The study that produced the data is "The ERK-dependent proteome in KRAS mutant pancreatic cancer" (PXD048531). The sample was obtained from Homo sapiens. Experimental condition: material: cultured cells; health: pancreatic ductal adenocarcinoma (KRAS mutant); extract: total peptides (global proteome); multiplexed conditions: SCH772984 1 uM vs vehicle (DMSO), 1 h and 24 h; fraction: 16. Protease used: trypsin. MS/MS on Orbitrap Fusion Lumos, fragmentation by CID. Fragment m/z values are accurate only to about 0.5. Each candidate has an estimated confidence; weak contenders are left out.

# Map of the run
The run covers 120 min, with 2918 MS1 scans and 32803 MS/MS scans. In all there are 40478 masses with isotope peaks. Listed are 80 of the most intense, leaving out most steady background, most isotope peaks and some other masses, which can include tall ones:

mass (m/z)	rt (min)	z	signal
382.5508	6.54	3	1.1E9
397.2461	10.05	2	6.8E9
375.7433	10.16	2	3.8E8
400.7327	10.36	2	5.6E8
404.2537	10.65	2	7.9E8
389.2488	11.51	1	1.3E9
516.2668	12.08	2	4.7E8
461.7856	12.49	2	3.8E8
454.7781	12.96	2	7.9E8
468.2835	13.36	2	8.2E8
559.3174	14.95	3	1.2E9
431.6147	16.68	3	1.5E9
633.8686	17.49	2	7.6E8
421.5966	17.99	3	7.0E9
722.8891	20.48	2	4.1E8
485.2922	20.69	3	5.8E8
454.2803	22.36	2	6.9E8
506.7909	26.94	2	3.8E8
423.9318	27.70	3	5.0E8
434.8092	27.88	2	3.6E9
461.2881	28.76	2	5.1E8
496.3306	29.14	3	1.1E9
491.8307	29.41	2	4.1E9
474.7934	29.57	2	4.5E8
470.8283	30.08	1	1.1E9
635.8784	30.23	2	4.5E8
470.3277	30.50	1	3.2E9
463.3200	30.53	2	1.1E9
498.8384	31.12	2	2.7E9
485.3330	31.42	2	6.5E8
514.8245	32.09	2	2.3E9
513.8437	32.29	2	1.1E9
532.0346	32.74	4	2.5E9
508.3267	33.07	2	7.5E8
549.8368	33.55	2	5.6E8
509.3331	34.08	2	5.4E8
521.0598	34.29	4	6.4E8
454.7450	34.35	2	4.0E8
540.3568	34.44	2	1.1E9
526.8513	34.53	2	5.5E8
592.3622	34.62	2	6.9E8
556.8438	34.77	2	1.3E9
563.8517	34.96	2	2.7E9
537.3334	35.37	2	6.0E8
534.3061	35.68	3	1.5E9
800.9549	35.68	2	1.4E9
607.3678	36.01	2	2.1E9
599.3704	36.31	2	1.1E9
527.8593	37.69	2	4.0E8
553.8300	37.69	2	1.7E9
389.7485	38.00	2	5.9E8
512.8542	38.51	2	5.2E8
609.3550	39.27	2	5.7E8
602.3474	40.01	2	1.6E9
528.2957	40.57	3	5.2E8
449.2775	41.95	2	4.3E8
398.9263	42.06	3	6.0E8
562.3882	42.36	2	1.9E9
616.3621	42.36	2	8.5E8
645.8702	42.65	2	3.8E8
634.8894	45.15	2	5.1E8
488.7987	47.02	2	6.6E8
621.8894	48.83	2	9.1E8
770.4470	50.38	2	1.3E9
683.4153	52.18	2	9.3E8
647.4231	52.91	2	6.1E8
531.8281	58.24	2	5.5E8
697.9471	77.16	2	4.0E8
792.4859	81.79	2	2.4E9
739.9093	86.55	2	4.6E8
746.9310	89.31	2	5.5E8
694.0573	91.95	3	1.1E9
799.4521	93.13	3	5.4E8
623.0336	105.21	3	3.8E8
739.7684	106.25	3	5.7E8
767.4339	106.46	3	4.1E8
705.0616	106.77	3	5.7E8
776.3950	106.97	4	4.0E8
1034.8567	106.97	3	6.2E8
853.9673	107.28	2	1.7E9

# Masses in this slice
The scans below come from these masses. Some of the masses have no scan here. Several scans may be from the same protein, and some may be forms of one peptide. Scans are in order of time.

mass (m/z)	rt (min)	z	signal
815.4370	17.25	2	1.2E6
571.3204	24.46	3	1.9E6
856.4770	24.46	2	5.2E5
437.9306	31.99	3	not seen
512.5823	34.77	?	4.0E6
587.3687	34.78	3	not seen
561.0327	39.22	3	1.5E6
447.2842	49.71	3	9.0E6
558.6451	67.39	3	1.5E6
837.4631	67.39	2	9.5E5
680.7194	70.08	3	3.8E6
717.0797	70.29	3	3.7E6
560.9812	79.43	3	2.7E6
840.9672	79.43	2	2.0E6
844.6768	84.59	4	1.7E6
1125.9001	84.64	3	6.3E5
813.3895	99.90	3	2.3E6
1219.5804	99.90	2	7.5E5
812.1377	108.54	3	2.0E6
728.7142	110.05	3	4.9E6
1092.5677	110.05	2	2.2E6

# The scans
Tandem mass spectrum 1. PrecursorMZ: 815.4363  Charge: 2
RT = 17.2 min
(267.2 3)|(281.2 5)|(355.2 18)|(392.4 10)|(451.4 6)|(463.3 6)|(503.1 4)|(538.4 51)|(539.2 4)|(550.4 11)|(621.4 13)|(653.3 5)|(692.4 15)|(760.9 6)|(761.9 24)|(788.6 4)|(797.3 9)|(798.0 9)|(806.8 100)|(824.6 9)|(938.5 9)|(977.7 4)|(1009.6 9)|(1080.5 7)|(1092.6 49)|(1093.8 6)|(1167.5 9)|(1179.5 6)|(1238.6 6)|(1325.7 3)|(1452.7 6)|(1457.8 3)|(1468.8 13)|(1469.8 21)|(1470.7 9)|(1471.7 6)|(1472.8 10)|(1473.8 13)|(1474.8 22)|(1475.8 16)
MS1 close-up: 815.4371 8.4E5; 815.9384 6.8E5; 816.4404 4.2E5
Peaks accounted for: 451.4 y_1, 538.4 y_2, 653.3 y_3, 824.6 y_5, 938.5 y_6, 1009.6 y_7, 1080.5 y_8, 1167.5 y_9, 1238.6 y_10, 392.4 b_1, 463.3 b_2, 550.4 b_3, 621.4 b_4, 692.4 b_5, 977.7 b_8, 1092.6 b_9, 1179.5 b_10, 788.6 b_6-H2O, 806.8 precursor-H2O(2+), 539.2 y_2 isotope, 1093.8 b_9 isotope
Proposed peptide: (tmtpro)-SASAANGNDSK(tmtpro) [99%]
From: Polypyrimidine tract-binding protein 1 (PTBP1, P26599)

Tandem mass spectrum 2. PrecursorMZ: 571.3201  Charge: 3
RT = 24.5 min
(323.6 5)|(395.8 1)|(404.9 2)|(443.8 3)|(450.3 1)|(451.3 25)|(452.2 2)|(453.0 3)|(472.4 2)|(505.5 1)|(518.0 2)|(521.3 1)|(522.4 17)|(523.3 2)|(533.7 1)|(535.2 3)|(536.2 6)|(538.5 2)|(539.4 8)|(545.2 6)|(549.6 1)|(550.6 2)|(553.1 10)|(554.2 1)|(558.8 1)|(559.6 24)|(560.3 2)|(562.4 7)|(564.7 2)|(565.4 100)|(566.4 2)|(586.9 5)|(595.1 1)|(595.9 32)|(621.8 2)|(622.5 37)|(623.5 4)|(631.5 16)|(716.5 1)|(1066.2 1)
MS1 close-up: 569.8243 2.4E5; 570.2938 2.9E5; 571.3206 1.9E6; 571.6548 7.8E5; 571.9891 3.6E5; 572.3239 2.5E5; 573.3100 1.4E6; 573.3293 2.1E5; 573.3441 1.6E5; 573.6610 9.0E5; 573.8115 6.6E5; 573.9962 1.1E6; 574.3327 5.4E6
Peaks accounted for: 451.3 y_1, 522.4 y_2, 453.0 b_6(2+), 545.2 b_8(2+), 595.9 b_9(2+), 631.5 b_10(2+), 443.8 b_6-H2O(2+), 536.2 b_8-H2O(2+), 586.9 b_9-H2O(2+), 622.5 b_10-H2O(2+), 565.4 precursor-H2O(3+), 452.2 y_1 isotope, 523.3 y_2 isotope
Proposed peptide: (tmtpro)-GPEQTSGQTAK(tmtpro) [99%]
From: Biorientation of chromosomes in cell division protein 1-like 1 (BOD1L1, Q8NFC6)

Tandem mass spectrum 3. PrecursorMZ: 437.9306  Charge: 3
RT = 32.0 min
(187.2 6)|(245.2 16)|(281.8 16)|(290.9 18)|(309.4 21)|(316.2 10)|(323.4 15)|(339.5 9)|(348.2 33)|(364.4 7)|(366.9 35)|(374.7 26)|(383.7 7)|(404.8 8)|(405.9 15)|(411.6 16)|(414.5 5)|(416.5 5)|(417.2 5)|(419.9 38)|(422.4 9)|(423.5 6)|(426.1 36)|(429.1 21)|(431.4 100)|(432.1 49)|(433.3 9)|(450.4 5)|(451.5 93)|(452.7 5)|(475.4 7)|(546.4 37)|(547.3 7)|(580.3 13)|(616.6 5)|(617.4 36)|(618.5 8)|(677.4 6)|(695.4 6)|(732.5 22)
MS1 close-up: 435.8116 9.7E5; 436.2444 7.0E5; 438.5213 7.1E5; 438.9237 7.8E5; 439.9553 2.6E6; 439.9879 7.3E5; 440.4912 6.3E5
Peaks accounted for: 451.5 y_1, 580.3 y_2, 290.9 y_2(2+), 695.4 y_3, 348.2 y_3(2+), 383.7 y_4(2+), 475.4 b_2, 546.4 b_3, 617.4 b_4, 309.4 b_4(2+), 732.5 b_5, 366.9 b_5(2+), 431.4 b_6(2+), 677.4 y_3-H2O, 374.7 y_4-H2O(2+), 422.4 b_6-H2O(2+), 432.1 precursor-H2O(3+), 547.3 b_3 isotope, 618.5 b_4 isotope
Proposed peptide: (tmtpro)-VAAADEK(tmtpro) [98%]
From: Serine/threonine-protein kinase TAO3 (TAOK3, Q9H2K8)

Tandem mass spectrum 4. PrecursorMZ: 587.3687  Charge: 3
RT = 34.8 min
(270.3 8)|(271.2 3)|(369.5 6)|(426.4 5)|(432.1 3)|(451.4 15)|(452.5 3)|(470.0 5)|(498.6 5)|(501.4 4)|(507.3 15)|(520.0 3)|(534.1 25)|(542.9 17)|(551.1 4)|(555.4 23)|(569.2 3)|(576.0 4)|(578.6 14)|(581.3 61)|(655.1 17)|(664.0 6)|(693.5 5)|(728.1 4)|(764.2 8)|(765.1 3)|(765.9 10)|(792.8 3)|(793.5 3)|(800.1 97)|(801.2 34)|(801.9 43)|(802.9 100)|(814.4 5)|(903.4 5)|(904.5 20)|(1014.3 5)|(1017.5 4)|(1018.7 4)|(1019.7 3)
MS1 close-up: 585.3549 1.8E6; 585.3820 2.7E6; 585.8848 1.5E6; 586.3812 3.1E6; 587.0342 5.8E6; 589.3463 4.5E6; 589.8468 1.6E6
Peaks accounted for: 451.4 y_1, 693.5 y_3, 369.5 b_1(2+), 426.4 b_2(2+), 470.0 b_3(2+), 498.6 b_4(2+), 534.1 b_5(2+), 655.1 b_7(2+), 581.3 precursor-H2O(3+), 452.5 y_1 isotope
Proposed peptide: (tmtpro)-K(tmtpro)NSGALEK(tmtpro) with an M+1 precursor [99%]
From: Heme oxygenase 2 (HMOX2, P30519)

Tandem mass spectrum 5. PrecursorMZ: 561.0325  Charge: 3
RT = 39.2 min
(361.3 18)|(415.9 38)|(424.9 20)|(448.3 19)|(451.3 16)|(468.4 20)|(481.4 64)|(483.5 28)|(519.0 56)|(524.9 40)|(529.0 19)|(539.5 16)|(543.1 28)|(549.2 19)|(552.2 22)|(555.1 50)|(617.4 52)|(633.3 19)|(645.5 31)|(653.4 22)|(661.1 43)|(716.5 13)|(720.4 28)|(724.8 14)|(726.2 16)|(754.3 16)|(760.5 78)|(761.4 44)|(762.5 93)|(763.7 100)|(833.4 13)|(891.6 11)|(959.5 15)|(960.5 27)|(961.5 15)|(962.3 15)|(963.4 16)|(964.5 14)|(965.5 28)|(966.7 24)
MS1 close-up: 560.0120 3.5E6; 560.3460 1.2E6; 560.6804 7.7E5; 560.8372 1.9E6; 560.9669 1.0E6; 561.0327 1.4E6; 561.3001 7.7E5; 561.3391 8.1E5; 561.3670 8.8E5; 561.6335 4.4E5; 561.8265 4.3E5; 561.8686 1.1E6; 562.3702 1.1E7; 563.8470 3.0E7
Peaks accounted for: 451.3 y_1, 645.5 y_3, 716.5 y_4, 965.5 b_3, 483.5 b_3(2+), 519.0 b_4(2+), 555.1 precursor-H2O(3+)
Proposed peptide: (tmtpro)-K(tmtpro)VEAPPK(tmtpro) [75%]
From: E3 SUMO-protein ligase CBX4 (CBX4, O00257), if the peptide is right

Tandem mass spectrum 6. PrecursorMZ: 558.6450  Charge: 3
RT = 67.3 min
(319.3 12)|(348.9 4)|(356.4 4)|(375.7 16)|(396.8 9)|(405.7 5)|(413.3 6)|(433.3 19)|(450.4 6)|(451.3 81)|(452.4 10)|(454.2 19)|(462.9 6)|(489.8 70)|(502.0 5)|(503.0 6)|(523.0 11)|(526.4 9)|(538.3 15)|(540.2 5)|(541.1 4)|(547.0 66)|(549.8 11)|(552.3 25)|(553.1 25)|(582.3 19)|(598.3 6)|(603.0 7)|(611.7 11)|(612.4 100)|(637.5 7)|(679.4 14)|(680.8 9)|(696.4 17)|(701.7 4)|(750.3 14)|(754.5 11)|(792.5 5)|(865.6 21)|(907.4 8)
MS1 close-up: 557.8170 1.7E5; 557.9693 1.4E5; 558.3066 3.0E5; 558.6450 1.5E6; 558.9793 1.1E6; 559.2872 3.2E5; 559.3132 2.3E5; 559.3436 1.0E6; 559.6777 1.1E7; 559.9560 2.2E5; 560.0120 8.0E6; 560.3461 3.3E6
Peaks accounted for: 451.3 y_1, 582.3 y_2, 696.4 y_3, 348.9 y_3(2+), 462.9 y_5(2+), 611.7 y_8(2+), 637.5 b_3, 750.3 b_4, 375.7 b_4(2+), 865.6 b_5, 489.8 b_6(2+), 547.0 b_7(2+), 679.4 y_3-NH3, 792.5 y_4-NH3, 433.3 b_5(2+) or y_1-H2O
Proposed peptide: (tmtpro)-M(ox)NALDLNMK(tmtpro) [99%]
From: Heme oxygenase 2 (HMOX2, P30519)

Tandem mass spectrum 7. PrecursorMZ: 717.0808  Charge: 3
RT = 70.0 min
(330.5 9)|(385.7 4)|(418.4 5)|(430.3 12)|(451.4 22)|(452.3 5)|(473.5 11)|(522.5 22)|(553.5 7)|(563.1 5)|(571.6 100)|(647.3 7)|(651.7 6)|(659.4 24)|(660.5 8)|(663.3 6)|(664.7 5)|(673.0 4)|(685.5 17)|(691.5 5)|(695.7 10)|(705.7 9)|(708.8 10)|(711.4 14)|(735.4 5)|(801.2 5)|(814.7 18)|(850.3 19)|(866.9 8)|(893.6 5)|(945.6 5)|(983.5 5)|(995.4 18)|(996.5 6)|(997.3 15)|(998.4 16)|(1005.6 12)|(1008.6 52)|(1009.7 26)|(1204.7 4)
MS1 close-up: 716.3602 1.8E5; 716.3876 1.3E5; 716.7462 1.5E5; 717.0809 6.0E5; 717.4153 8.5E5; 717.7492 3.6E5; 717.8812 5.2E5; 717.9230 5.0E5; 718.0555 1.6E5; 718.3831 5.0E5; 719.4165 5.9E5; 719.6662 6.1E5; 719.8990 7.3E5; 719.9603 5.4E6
Peaks accounted for: 451.4 y_1, 522.5 y_2, 945.6 y_6, 473.5 y_6(2+), 571.6 y_8(2+), 664.7 y_10(2+), 866.9 y_13(2+), 418.4 b_1, 893.6 b_5, 1008.6 b_6, 553.5 b_7(2+), 1204.7 b_8, 814.7 b_12(2+), 850.3 b_13(2+), 673.0 b_10-H2O(2+), 330.5 y_3(2+) or b_3(2+), 659.4 y_3 or b_3, 711.4 precursor-H2O(3+), 452.3 y_1 isotope, 1009.7 b_6 isotope
Proposed peptide: (tmtpro)-LLQYADPVSAQHAK(tmtpro) [99%]
From: Polypyrimidine tract-binding protein 1 (PTBP1, P26599)

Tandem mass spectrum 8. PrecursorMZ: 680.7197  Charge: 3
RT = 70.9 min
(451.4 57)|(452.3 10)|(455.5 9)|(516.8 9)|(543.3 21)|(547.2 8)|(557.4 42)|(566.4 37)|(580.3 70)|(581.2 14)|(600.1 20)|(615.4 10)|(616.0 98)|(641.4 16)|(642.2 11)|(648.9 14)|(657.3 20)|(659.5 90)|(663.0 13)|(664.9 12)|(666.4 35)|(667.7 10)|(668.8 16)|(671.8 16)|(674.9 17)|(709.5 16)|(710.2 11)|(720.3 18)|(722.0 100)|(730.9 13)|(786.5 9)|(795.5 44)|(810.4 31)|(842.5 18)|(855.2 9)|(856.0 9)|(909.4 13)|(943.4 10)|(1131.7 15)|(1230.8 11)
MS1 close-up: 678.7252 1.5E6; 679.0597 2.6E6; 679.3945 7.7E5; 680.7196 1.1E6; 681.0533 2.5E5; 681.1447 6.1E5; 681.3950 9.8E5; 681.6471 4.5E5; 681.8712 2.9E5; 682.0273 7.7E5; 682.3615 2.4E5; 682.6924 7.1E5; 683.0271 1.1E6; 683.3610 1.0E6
Peaks accounted for: 451.4 y_1, 580.3 y_2, 709.5 y_3, 810.4 y_4, 909.4 y_5, 455.5 y_5(2+), 547.2 b_2, 516.8 b_7(2+), 1131.7 b_8, 566.4 b_8(2+), 1230.8 b_9, 616.0 b_9(2+), 666.4 b_10(2+), 730.9 b_11(2+), 795.5 b_12(2+), 557.4 b_8-H2O(2+), 722.0 b_11-H2O(2+), 786.5 b_12-H2O(2+), 674.9 precursor-H2O(3+), 452.3 y_1 isotope, 581.2 y_2 isotope
Proposed peptide: (tmtpro)-IEANVNSVVTEEK(tmtpro) [99%]
From: Biorientation of chromosomes in cell division protein 1-like 1 (BOD1L1, Q8NFC6)

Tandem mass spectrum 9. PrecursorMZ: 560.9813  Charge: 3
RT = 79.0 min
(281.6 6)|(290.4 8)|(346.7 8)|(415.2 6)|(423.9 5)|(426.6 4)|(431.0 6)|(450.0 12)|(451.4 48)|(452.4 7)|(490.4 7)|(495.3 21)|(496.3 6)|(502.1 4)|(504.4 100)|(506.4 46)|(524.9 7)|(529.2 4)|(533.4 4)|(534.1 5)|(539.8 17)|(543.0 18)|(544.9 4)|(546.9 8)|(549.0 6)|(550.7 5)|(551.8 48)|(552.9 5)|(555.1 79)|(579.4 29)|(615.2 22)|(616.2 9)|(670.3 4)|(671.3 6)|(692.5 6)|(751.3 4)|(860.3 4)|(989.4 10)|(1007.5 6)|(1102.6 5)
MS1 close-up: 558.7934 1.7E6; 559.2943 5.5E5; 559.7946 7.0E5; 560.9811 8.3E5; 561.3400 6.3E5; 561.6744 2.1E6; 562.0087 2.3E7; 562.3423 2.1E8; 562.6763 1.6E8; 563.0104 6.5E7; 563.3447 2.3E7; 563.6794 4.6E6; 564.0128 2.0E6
Peaks accounted for: 451.4 y_1, 579.4 y_2, 290.4 y_2(2+), 692.5 y_3, 346.7 y_3(2+), 615.2 y_7(2+), 989.4 b_5, 495.3 b_5(2+), 1102.6 b_6, 551.8 b_6(2+), 533.4 b_2-H2O, 543.0 b_6-H2O(2+), 555.1 precursor-H2O(3+)
Proposed peptide: (tmtpro)-FVDYC(cam)LQK(tmtpro) [99%]
From: Serine/threonine-protein kinase TAO3 (TAOK3, Q9H2K8)

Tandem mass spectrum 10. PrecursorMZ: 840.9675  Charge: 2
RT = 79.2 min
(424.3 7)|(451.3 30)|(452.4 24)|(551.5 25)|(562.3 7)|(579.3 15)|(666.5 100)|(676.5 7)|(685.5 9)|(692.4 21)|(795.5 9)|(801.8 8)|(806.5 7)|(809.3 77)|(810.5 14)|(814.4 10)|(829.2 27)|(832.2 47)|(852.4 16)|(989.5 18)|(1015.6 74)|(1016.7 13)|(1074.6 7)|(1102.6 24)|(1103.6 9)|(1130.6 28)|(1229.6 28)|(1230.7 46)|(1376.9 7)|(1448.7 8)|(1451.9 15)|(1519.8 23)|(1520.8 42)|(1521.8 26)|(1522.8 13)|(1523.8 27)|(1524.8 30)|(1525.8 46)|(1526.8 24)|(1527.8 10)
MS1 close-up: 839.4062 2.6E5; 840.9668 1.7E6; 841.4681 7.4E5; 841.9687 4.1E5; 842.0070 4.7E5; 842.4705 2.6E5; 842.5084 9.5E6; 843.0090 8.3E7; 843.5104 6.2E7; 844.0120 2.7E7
The same neutral mass as scan 9, at another charge and at about the same time. Shared peaks include scan 9's b_5, b_6, y_1, y_2 and y_3.
Peaks accounted for: 451.3 y_1, 579.3 y_2, 692.4 y_3, 852.4 y_4, 1015.6 y_5, 1130.6 y_6, 1229.6 y_7, 551.5 b_2, 666.5 b_3, 829.2 b_4, 989.5 b_5, 1102.6 b_6, 1230.7 b_7, 562.3 y_2-NH3, 424.3 a_1, 1074.6 a_6, 832.2 precursor-H2O(2+), 1016.7 y_5 isotope, 1103.6 b_6 isotope
Proposed peptide: (tmtpro)-FVDYC(cam)LQK(tmtpro) [99%]
From: Serine/threonine-protein kinase TAO3 (TAOK3, Q9H2K8)

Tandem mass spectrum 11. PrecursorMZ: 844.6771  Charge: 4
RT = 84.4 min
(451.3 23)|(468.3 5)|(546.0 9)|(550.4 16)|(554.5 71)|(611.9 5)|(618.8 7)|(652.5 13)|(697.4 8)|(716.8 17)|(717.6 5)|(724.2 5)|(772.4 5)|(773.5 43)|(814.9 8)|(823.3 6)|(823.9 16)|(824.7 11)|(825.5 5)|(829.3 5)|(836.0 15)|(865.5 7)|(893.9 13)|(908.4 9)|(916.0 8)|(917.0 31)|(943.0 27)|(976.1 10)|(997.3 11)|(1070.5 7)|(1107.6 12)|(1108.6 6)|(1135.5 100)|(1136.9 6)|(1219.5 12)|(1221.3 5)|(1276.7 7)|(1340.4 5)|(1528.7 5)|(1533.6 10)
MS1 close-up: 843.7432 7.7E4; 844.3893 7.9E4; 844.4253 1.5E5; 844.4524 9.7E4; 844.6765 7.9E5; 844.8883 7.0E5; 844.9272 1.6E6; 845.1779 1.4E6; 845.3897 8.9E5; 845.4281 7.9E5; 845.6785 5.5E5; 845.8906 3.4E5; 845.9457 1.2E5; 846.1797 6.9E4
Peaks accounted for: 451.3 y_1, 550.4 y_2, 697.4 y_3, 1107.6 y_7, 554.5 y_7(2+), 618.8 y_8(2+), 772.4 y_10(2+), 865.5 y_12(2+), 916.0 y_13(2+), 652.5 b_9(2+), 716.8 b_10(2+), 773.5 b_11(2+), 823.9 b_12(2+), 917.0 b_14(2+), 997.3 b_15(2+), 1070.5 b_16(2+), 1135.5 b_17(2+), 1340.4 b_21(2+), 1528.7 b_11-NH3, 814.9 b_12-H2O(2+), 908.4 b_14-H2O(2+) or b_14-NH3(2+), 1219.5 b_19(2+) or y_8-NH3, 1108.6 y_7 isotope
Proposed peptide: (tmtpro)-AYHEQLSVAEITN(deam)AC(cam)FEPANQM(ox)VK(tmtpro) [95%]
From: Tubulin alpha-1B chain (TUBA1B, P68363) (or a close relative)

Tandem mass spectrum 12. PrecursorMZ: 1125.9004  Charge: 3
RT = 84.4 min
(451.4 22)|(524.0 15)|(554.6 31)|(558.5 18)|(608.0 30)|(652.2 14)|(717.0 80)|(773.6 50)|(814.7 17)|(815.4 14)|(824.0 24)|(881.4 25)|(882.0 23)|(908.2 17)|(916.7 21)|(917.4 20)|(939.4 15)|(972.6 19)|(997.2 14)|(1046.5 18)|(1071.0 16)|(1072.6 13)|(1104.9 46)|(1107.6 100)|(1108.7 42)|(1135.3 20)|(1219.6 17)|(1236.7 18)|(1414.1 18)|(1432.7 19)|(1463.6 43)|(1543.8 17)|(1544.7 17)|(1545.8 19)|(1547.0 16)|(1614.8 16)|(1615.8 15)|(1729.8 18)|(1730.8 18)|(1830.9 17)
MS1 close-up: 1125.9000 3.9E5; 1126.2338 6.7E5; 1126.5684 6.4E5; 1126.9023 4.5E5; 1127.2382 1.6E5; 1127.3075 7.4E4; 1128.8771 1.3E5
The same neutral mass as scan 11, in a different charge state and at about the same time. The peaks in common include scan 11's b_11(2+), b_12(2+), b_15(2+), b_16(2+), b_17(2+), y_1, y_7 and y_7(2+).
Peaks accounted for: 451.4 y_1, 939.4 y_5, 1107.6 y_7, 554.6 y_7(2+), 1236.7 y_8, 1543.8 y_10, 1614.8 y_11, 1729.8 y_12, 1830.9 y_13, 972.6 y_14(2+), 1072.6 y_16(2+), 1046.5 b_6, 524.0 b_6(2+), 652.2 b_9(2+), 1432.7 b_10, 717.0 b_10(2+), 1545.8 b_11, 773.6 b_11(2+), 824.0 b_12(2+), 881.4 b_13(2+), 997.2 b_15(2+), 1071.0 b_16(2+), 1135.3 b_17(2+), 1414.1 b_22(2+), 1463.6 b_23(2+), 608.0 b_8-H2O(2+), 908.2 b_14-H2O(2+), 1219.6 y_8-NH3 or b_19(2+), 1108.7 y_7 isotope, 1544.7 y_10 isotope, 1547.0 b_11 isotope, 1615.8 y_11 isotope, 1730.8 y_12 isotope
Proposed peptide: (tmtpro)-AYHEQLSVAEITN(deam)AC(cam)FEPANQM(ox)VK(tmtpro) [98%]
From: Tubulin alpha-1B chain (TUBA1B, P68363) (or a close relative)

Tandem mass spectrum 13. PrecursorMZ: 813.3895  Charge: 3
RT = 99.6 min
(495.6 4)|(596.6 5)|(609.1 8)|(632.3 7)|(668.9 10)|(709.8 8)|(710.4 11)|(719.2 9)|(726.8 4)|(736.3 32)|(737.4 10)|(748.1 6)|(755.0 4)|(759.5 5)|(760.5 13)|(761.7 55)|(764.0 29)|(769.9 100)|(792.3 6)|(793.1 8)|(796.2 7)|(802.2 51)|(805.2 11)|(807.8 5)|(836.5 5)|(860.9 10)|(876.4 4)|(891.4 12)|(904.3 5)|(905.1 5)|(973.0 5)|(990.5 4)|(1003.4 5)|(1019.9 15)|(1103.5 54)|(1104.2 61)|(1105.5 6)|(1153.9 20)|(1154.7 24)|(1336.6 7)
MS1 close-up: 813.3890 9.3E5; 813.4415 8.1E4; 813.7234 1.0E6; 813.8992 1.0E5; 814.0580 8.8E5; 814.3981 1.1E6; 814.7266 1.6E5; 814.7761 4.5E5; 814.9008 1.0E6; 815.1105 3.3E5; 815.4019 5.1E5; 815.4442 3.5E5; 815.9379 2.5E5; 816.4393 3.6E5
Peaks accounted for: 632.3 y_5, 719.2 y_6, 805.2 b_6, 876.4 b_7, 1104.2 b_9, 709.8 b_12(2+), 1103.5 b_18(2+), 1153.9 b_19(2+)
Proposed peptide: (tmtpro)-EGSGIGAIDSNLDWSHNFTN [99%]
From: Citrate synthase, mitochondrial (CS, O75390)

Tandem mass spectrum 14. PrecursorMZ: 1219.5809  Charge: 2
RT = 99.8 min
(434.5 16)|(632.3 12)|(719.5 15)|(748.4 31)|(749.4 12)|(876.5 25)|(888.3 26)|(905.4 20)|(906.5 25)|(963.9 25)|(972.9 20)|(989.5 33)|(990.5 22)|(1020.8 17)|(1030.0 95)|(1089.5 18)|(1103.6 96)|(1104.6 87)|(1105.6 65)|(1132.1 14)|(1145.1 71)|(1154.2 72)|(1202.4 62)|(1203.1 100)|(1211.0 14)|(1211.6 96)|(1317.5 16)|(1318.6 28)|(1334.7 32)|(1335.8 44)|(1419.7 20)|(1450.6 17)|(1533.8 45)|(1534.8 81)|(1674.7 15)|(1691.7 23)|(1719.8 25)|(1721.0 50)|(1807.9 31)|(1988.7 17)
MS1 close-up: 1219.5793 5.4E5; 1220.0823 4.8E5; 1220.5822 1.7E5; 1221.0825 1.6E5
The same neutral mass as scan 13, at another charge and at about the same time. Recurring here: scan 13's b_7, y_5 and y_6.
Peaks accounted for: 632.3 y_5, 719.5 y_6, 905.4 y_7, 1334.7 y_11, 434.5 b_1, 748.4 b_5, 876.5 b_7, 989.5 b_8, 1533.8 b_13, 1719.8 b_14, 1317.5 y_11-NH3, 749.4 b_5 isotope, 990.5 b_8 isotope
Proposed peptide: (tmtpro)-EGSGIGAIDSNLDWSHNFTN [99%]
From: Citrate synthase, mitochondrial (CS, O75390)

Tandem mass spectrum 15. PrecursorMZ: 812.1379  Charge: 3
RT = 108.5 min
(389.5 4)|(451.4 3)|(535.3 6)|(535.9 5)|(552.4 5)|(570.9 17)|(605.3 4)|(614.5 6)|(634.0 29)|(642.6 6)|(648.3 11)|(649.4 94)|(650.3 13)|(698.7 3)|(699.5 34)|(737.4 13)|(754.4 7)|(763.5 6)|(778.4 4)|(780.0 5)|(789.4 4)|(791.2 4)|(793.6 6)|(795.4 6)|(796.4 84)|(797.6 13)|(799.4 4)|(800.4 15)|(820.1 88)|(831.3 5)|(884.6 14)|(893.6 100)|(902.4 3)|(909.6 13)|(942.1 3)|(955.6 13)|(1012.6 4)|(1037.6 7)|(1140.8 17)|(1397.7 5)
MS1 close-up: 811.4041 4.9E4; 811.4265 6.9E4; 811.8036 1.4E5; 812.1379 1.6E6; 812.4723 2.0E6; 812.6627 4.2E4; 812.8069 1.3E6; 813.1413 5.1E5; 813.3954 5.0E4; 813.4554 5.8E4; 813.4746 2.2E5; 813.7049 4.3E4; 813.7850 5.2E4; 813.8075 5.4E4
Peaks accounted for: 451.4 y_1, 552.4 y_2, 649.4 y_3, 796.4 y_4, 909.6 y_5, 1037.6 y_6, 648.3 y_9(2+), 737.4 b_4, 1012.6 b_7, 1140.8 b_9, 570.9 b_9(2+), 614.5 b_10(2+), 1397.7 b_12, 699.5 b_12(2+), 763.5 b_13(2+), 820.1 b_14(2+), 893.6 b_15(2+), 942.1 b_16(2+), 778.4 y_4-H2O, 605.3 b_10-H2O(2+), 634.0 b_11-H2O(2+), 754.4 b_13-H2O(2+), 884.6 b_5 or b_15-H2O(2+), 955.6 b_6 or y_16(2+), 650.3 y_3 isotope, 797.6 y_4 isotope
Proposed peptide: (tmtpro)-YGLVFAGGASGLQIFPTK(tmtpro) [99%]
From: Nuclear pore complex protein Nup214 (NUP214, P35658)

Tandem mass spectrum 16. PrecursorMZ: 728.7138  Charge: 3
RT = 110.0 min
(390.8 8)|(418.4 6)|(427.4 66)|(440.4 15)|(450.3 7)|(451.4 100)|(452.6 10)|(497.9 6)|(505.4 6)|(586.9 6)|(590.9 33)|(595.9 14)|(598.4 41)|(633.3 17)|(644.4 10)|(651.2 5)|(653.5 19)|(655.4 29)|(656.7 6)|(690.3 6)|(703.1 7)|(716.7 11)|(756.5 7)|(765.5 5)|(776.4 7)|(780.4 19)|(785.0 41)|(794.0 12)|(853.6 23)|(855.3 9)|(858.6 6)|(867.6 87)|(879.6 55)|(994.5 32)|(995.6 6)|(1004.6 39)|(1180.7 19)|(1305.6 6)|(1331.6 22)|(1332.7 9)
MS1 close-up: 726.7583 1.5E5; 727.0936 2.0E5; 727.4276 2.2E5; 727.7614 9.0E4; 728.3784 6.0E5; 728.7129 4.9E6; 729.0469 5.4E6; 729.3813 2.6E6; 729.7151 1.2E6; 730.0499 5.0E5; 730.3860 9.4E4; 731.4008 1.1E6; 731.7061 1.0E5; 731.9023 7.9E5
Peaks accounted for: 451.4 y_1, 598.4 y_2, 655.4 y_3, 756.5 y_4, 853.6 y_5, 427.4 y_5(2+), 1004.6 y_6, 595.9 y_7(2+), 1305.6 y_8, 653.5 y_8(2+), 703.1 y_9(2+), 776.4 y_10(2+), 505.4 b_2, 633.3 b_3, 780.4 b_4, 390.8 b_4(2+), 879.6 b_5, 440.4 b_5(2+), 994.5 b_6, 497.9 b_6(2+), 1180.7 b_7, 590.9 b_7(2+), 1331.6 b_8, 765.5 b_10(2+), 794.0 b_11(2+), 867.6 b_12(2+), 586.9 y_7-H2O(2+), 644.4 y_8-H2O(2+), 785.0 b_11-H2O(2+), 858.6 b_12-H2O(2+), 452.6 y_1 isotope, 995.6 b_6 isotope, 1332.7 b_8 isotope
Proposed peptide: (tmtpro)-SIQFVDWC(triox)PTGFK(tmtpro) [90%]
From: Tubulin alpha-1B chain (TUBA1B, P68363) (or a close relative)

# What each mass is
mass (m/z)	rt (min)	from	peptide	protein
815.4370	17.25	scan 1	(tmtpro)-SASAANGNDSK(tmtpro)	PTBP1
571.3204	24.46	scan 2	(tmtpro)-GPEQTSGQTAK(tmtpro)	BOD1L1
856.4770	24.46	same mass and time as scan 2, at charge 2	(tmtpro)-GPEQTSGQTAK(tmtpro)	BOD1L1
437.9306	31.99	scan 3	(tmtpro)-VAAADEK(tmtpro)	TAOK3
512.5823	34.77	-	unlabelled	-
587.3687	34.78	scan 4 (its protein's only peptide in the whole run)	(tmtpro)-K(tmtpro)NSGALEK(tmtpro) with an M+1 precursor	HMOX2 (rests on one peptide)
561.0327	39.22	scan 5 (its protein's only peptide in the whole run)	(tmtpro)-K(tmtpro)VEAPPK(tmtpro) (uncertain)	CBX4, if the peptide is right (rests on one peptide)
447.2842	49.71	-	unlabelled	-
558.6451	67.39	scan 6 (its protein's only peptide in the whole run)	(tmtpro)-M(ox)NALDLNMK(tmtpro)	HMOX2 (rests on one peptide)
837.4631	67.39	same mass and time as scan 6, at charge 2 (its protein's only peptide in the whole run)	(tmtpro)-M(ox)NALDLNMK(tmtpro)	HMOX2 (rests on one peptide)
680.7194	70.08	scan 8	(tmtpro)-IEANVNSVVTEEK(tmtpro)	BOD1L1
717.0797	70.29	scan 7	(tmtpro)-LLQYADPVSAQHAK(tmtpro)	PTBP1
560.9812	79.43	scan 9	(tmtpro)-FVDYC(cam)LQK(tmtpro)	TAOK3
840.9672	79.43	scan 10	(tmtpro)-FVDYC(cam)LQK(tmtpro)	TAOK3
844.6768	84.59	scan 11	(tmtpro)-AYHEQLSVAEITN(deam)AC(cam)FEPANQM(ox)VK(tmtpro)	TUBA1B (or a close relative)
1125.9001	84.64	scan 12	(tmtpro)-AYHEQLSVAEITN(deam)AC(cam)FEPANQM(ox)VK(tmtpro)	TUBA1B (or a close relative)
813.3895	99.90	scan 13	(tmtpro)-EGSGIGAIDSNLDWSHNFTN	CS
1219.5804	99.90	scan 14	(tmtpro)-EGSGIGAIDSNLDWSHNFTN	CS
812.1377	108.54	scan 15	(tmtpro)-YGLVFAGGASGLQIFPTK(tmtpro)	NUP214
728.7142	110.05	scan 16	(tmtpro)-SIQFVDWC(triox)PTGFK(tmtpro)	TUBA1B (or a close relative)
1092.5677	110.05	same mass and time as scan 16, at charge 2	(tmtpro)-SIQFVDWC(triox)PTGFK(tmtpro)	TUBA1B (or a close relative)

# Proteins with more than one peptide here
- Scans 1 and 7: 2 peptides of Polypyrimidine tract-binding protein 1 (PTBP1, P26599). These scans cover residues 35-45 and 225-238 of its 557 residues.
- Scans 2 and 8: 2 peptides of Biorientation of chromosomes in cell division protein 1-like 1 (BOD1L1, Q8NFC6). These scans cover residues 1638-1650 and 2507-2517 of its 3051 residues.
- Scans 3, 9 and 10: 2 peptides of Serine/threonine-protein kinase TAO3 (TAOK3, Q9H2K8). These scans cover residues 253-260 and 525-531 of its 898 residues.
- Scans 4 and 6: 2 peptides of Heme oxygenase 2 (HMOX2, P30519). These scans cover residues 17-24 and 206-214 of its 316 residues.
- Scans 11, 12 and 16: 2 peptides of Tubulin alpha-1B chain (TUBA1B, P68363). These scans cover residues 281-304 and 340-352 of its 451 residues. Each could also come from a close relative.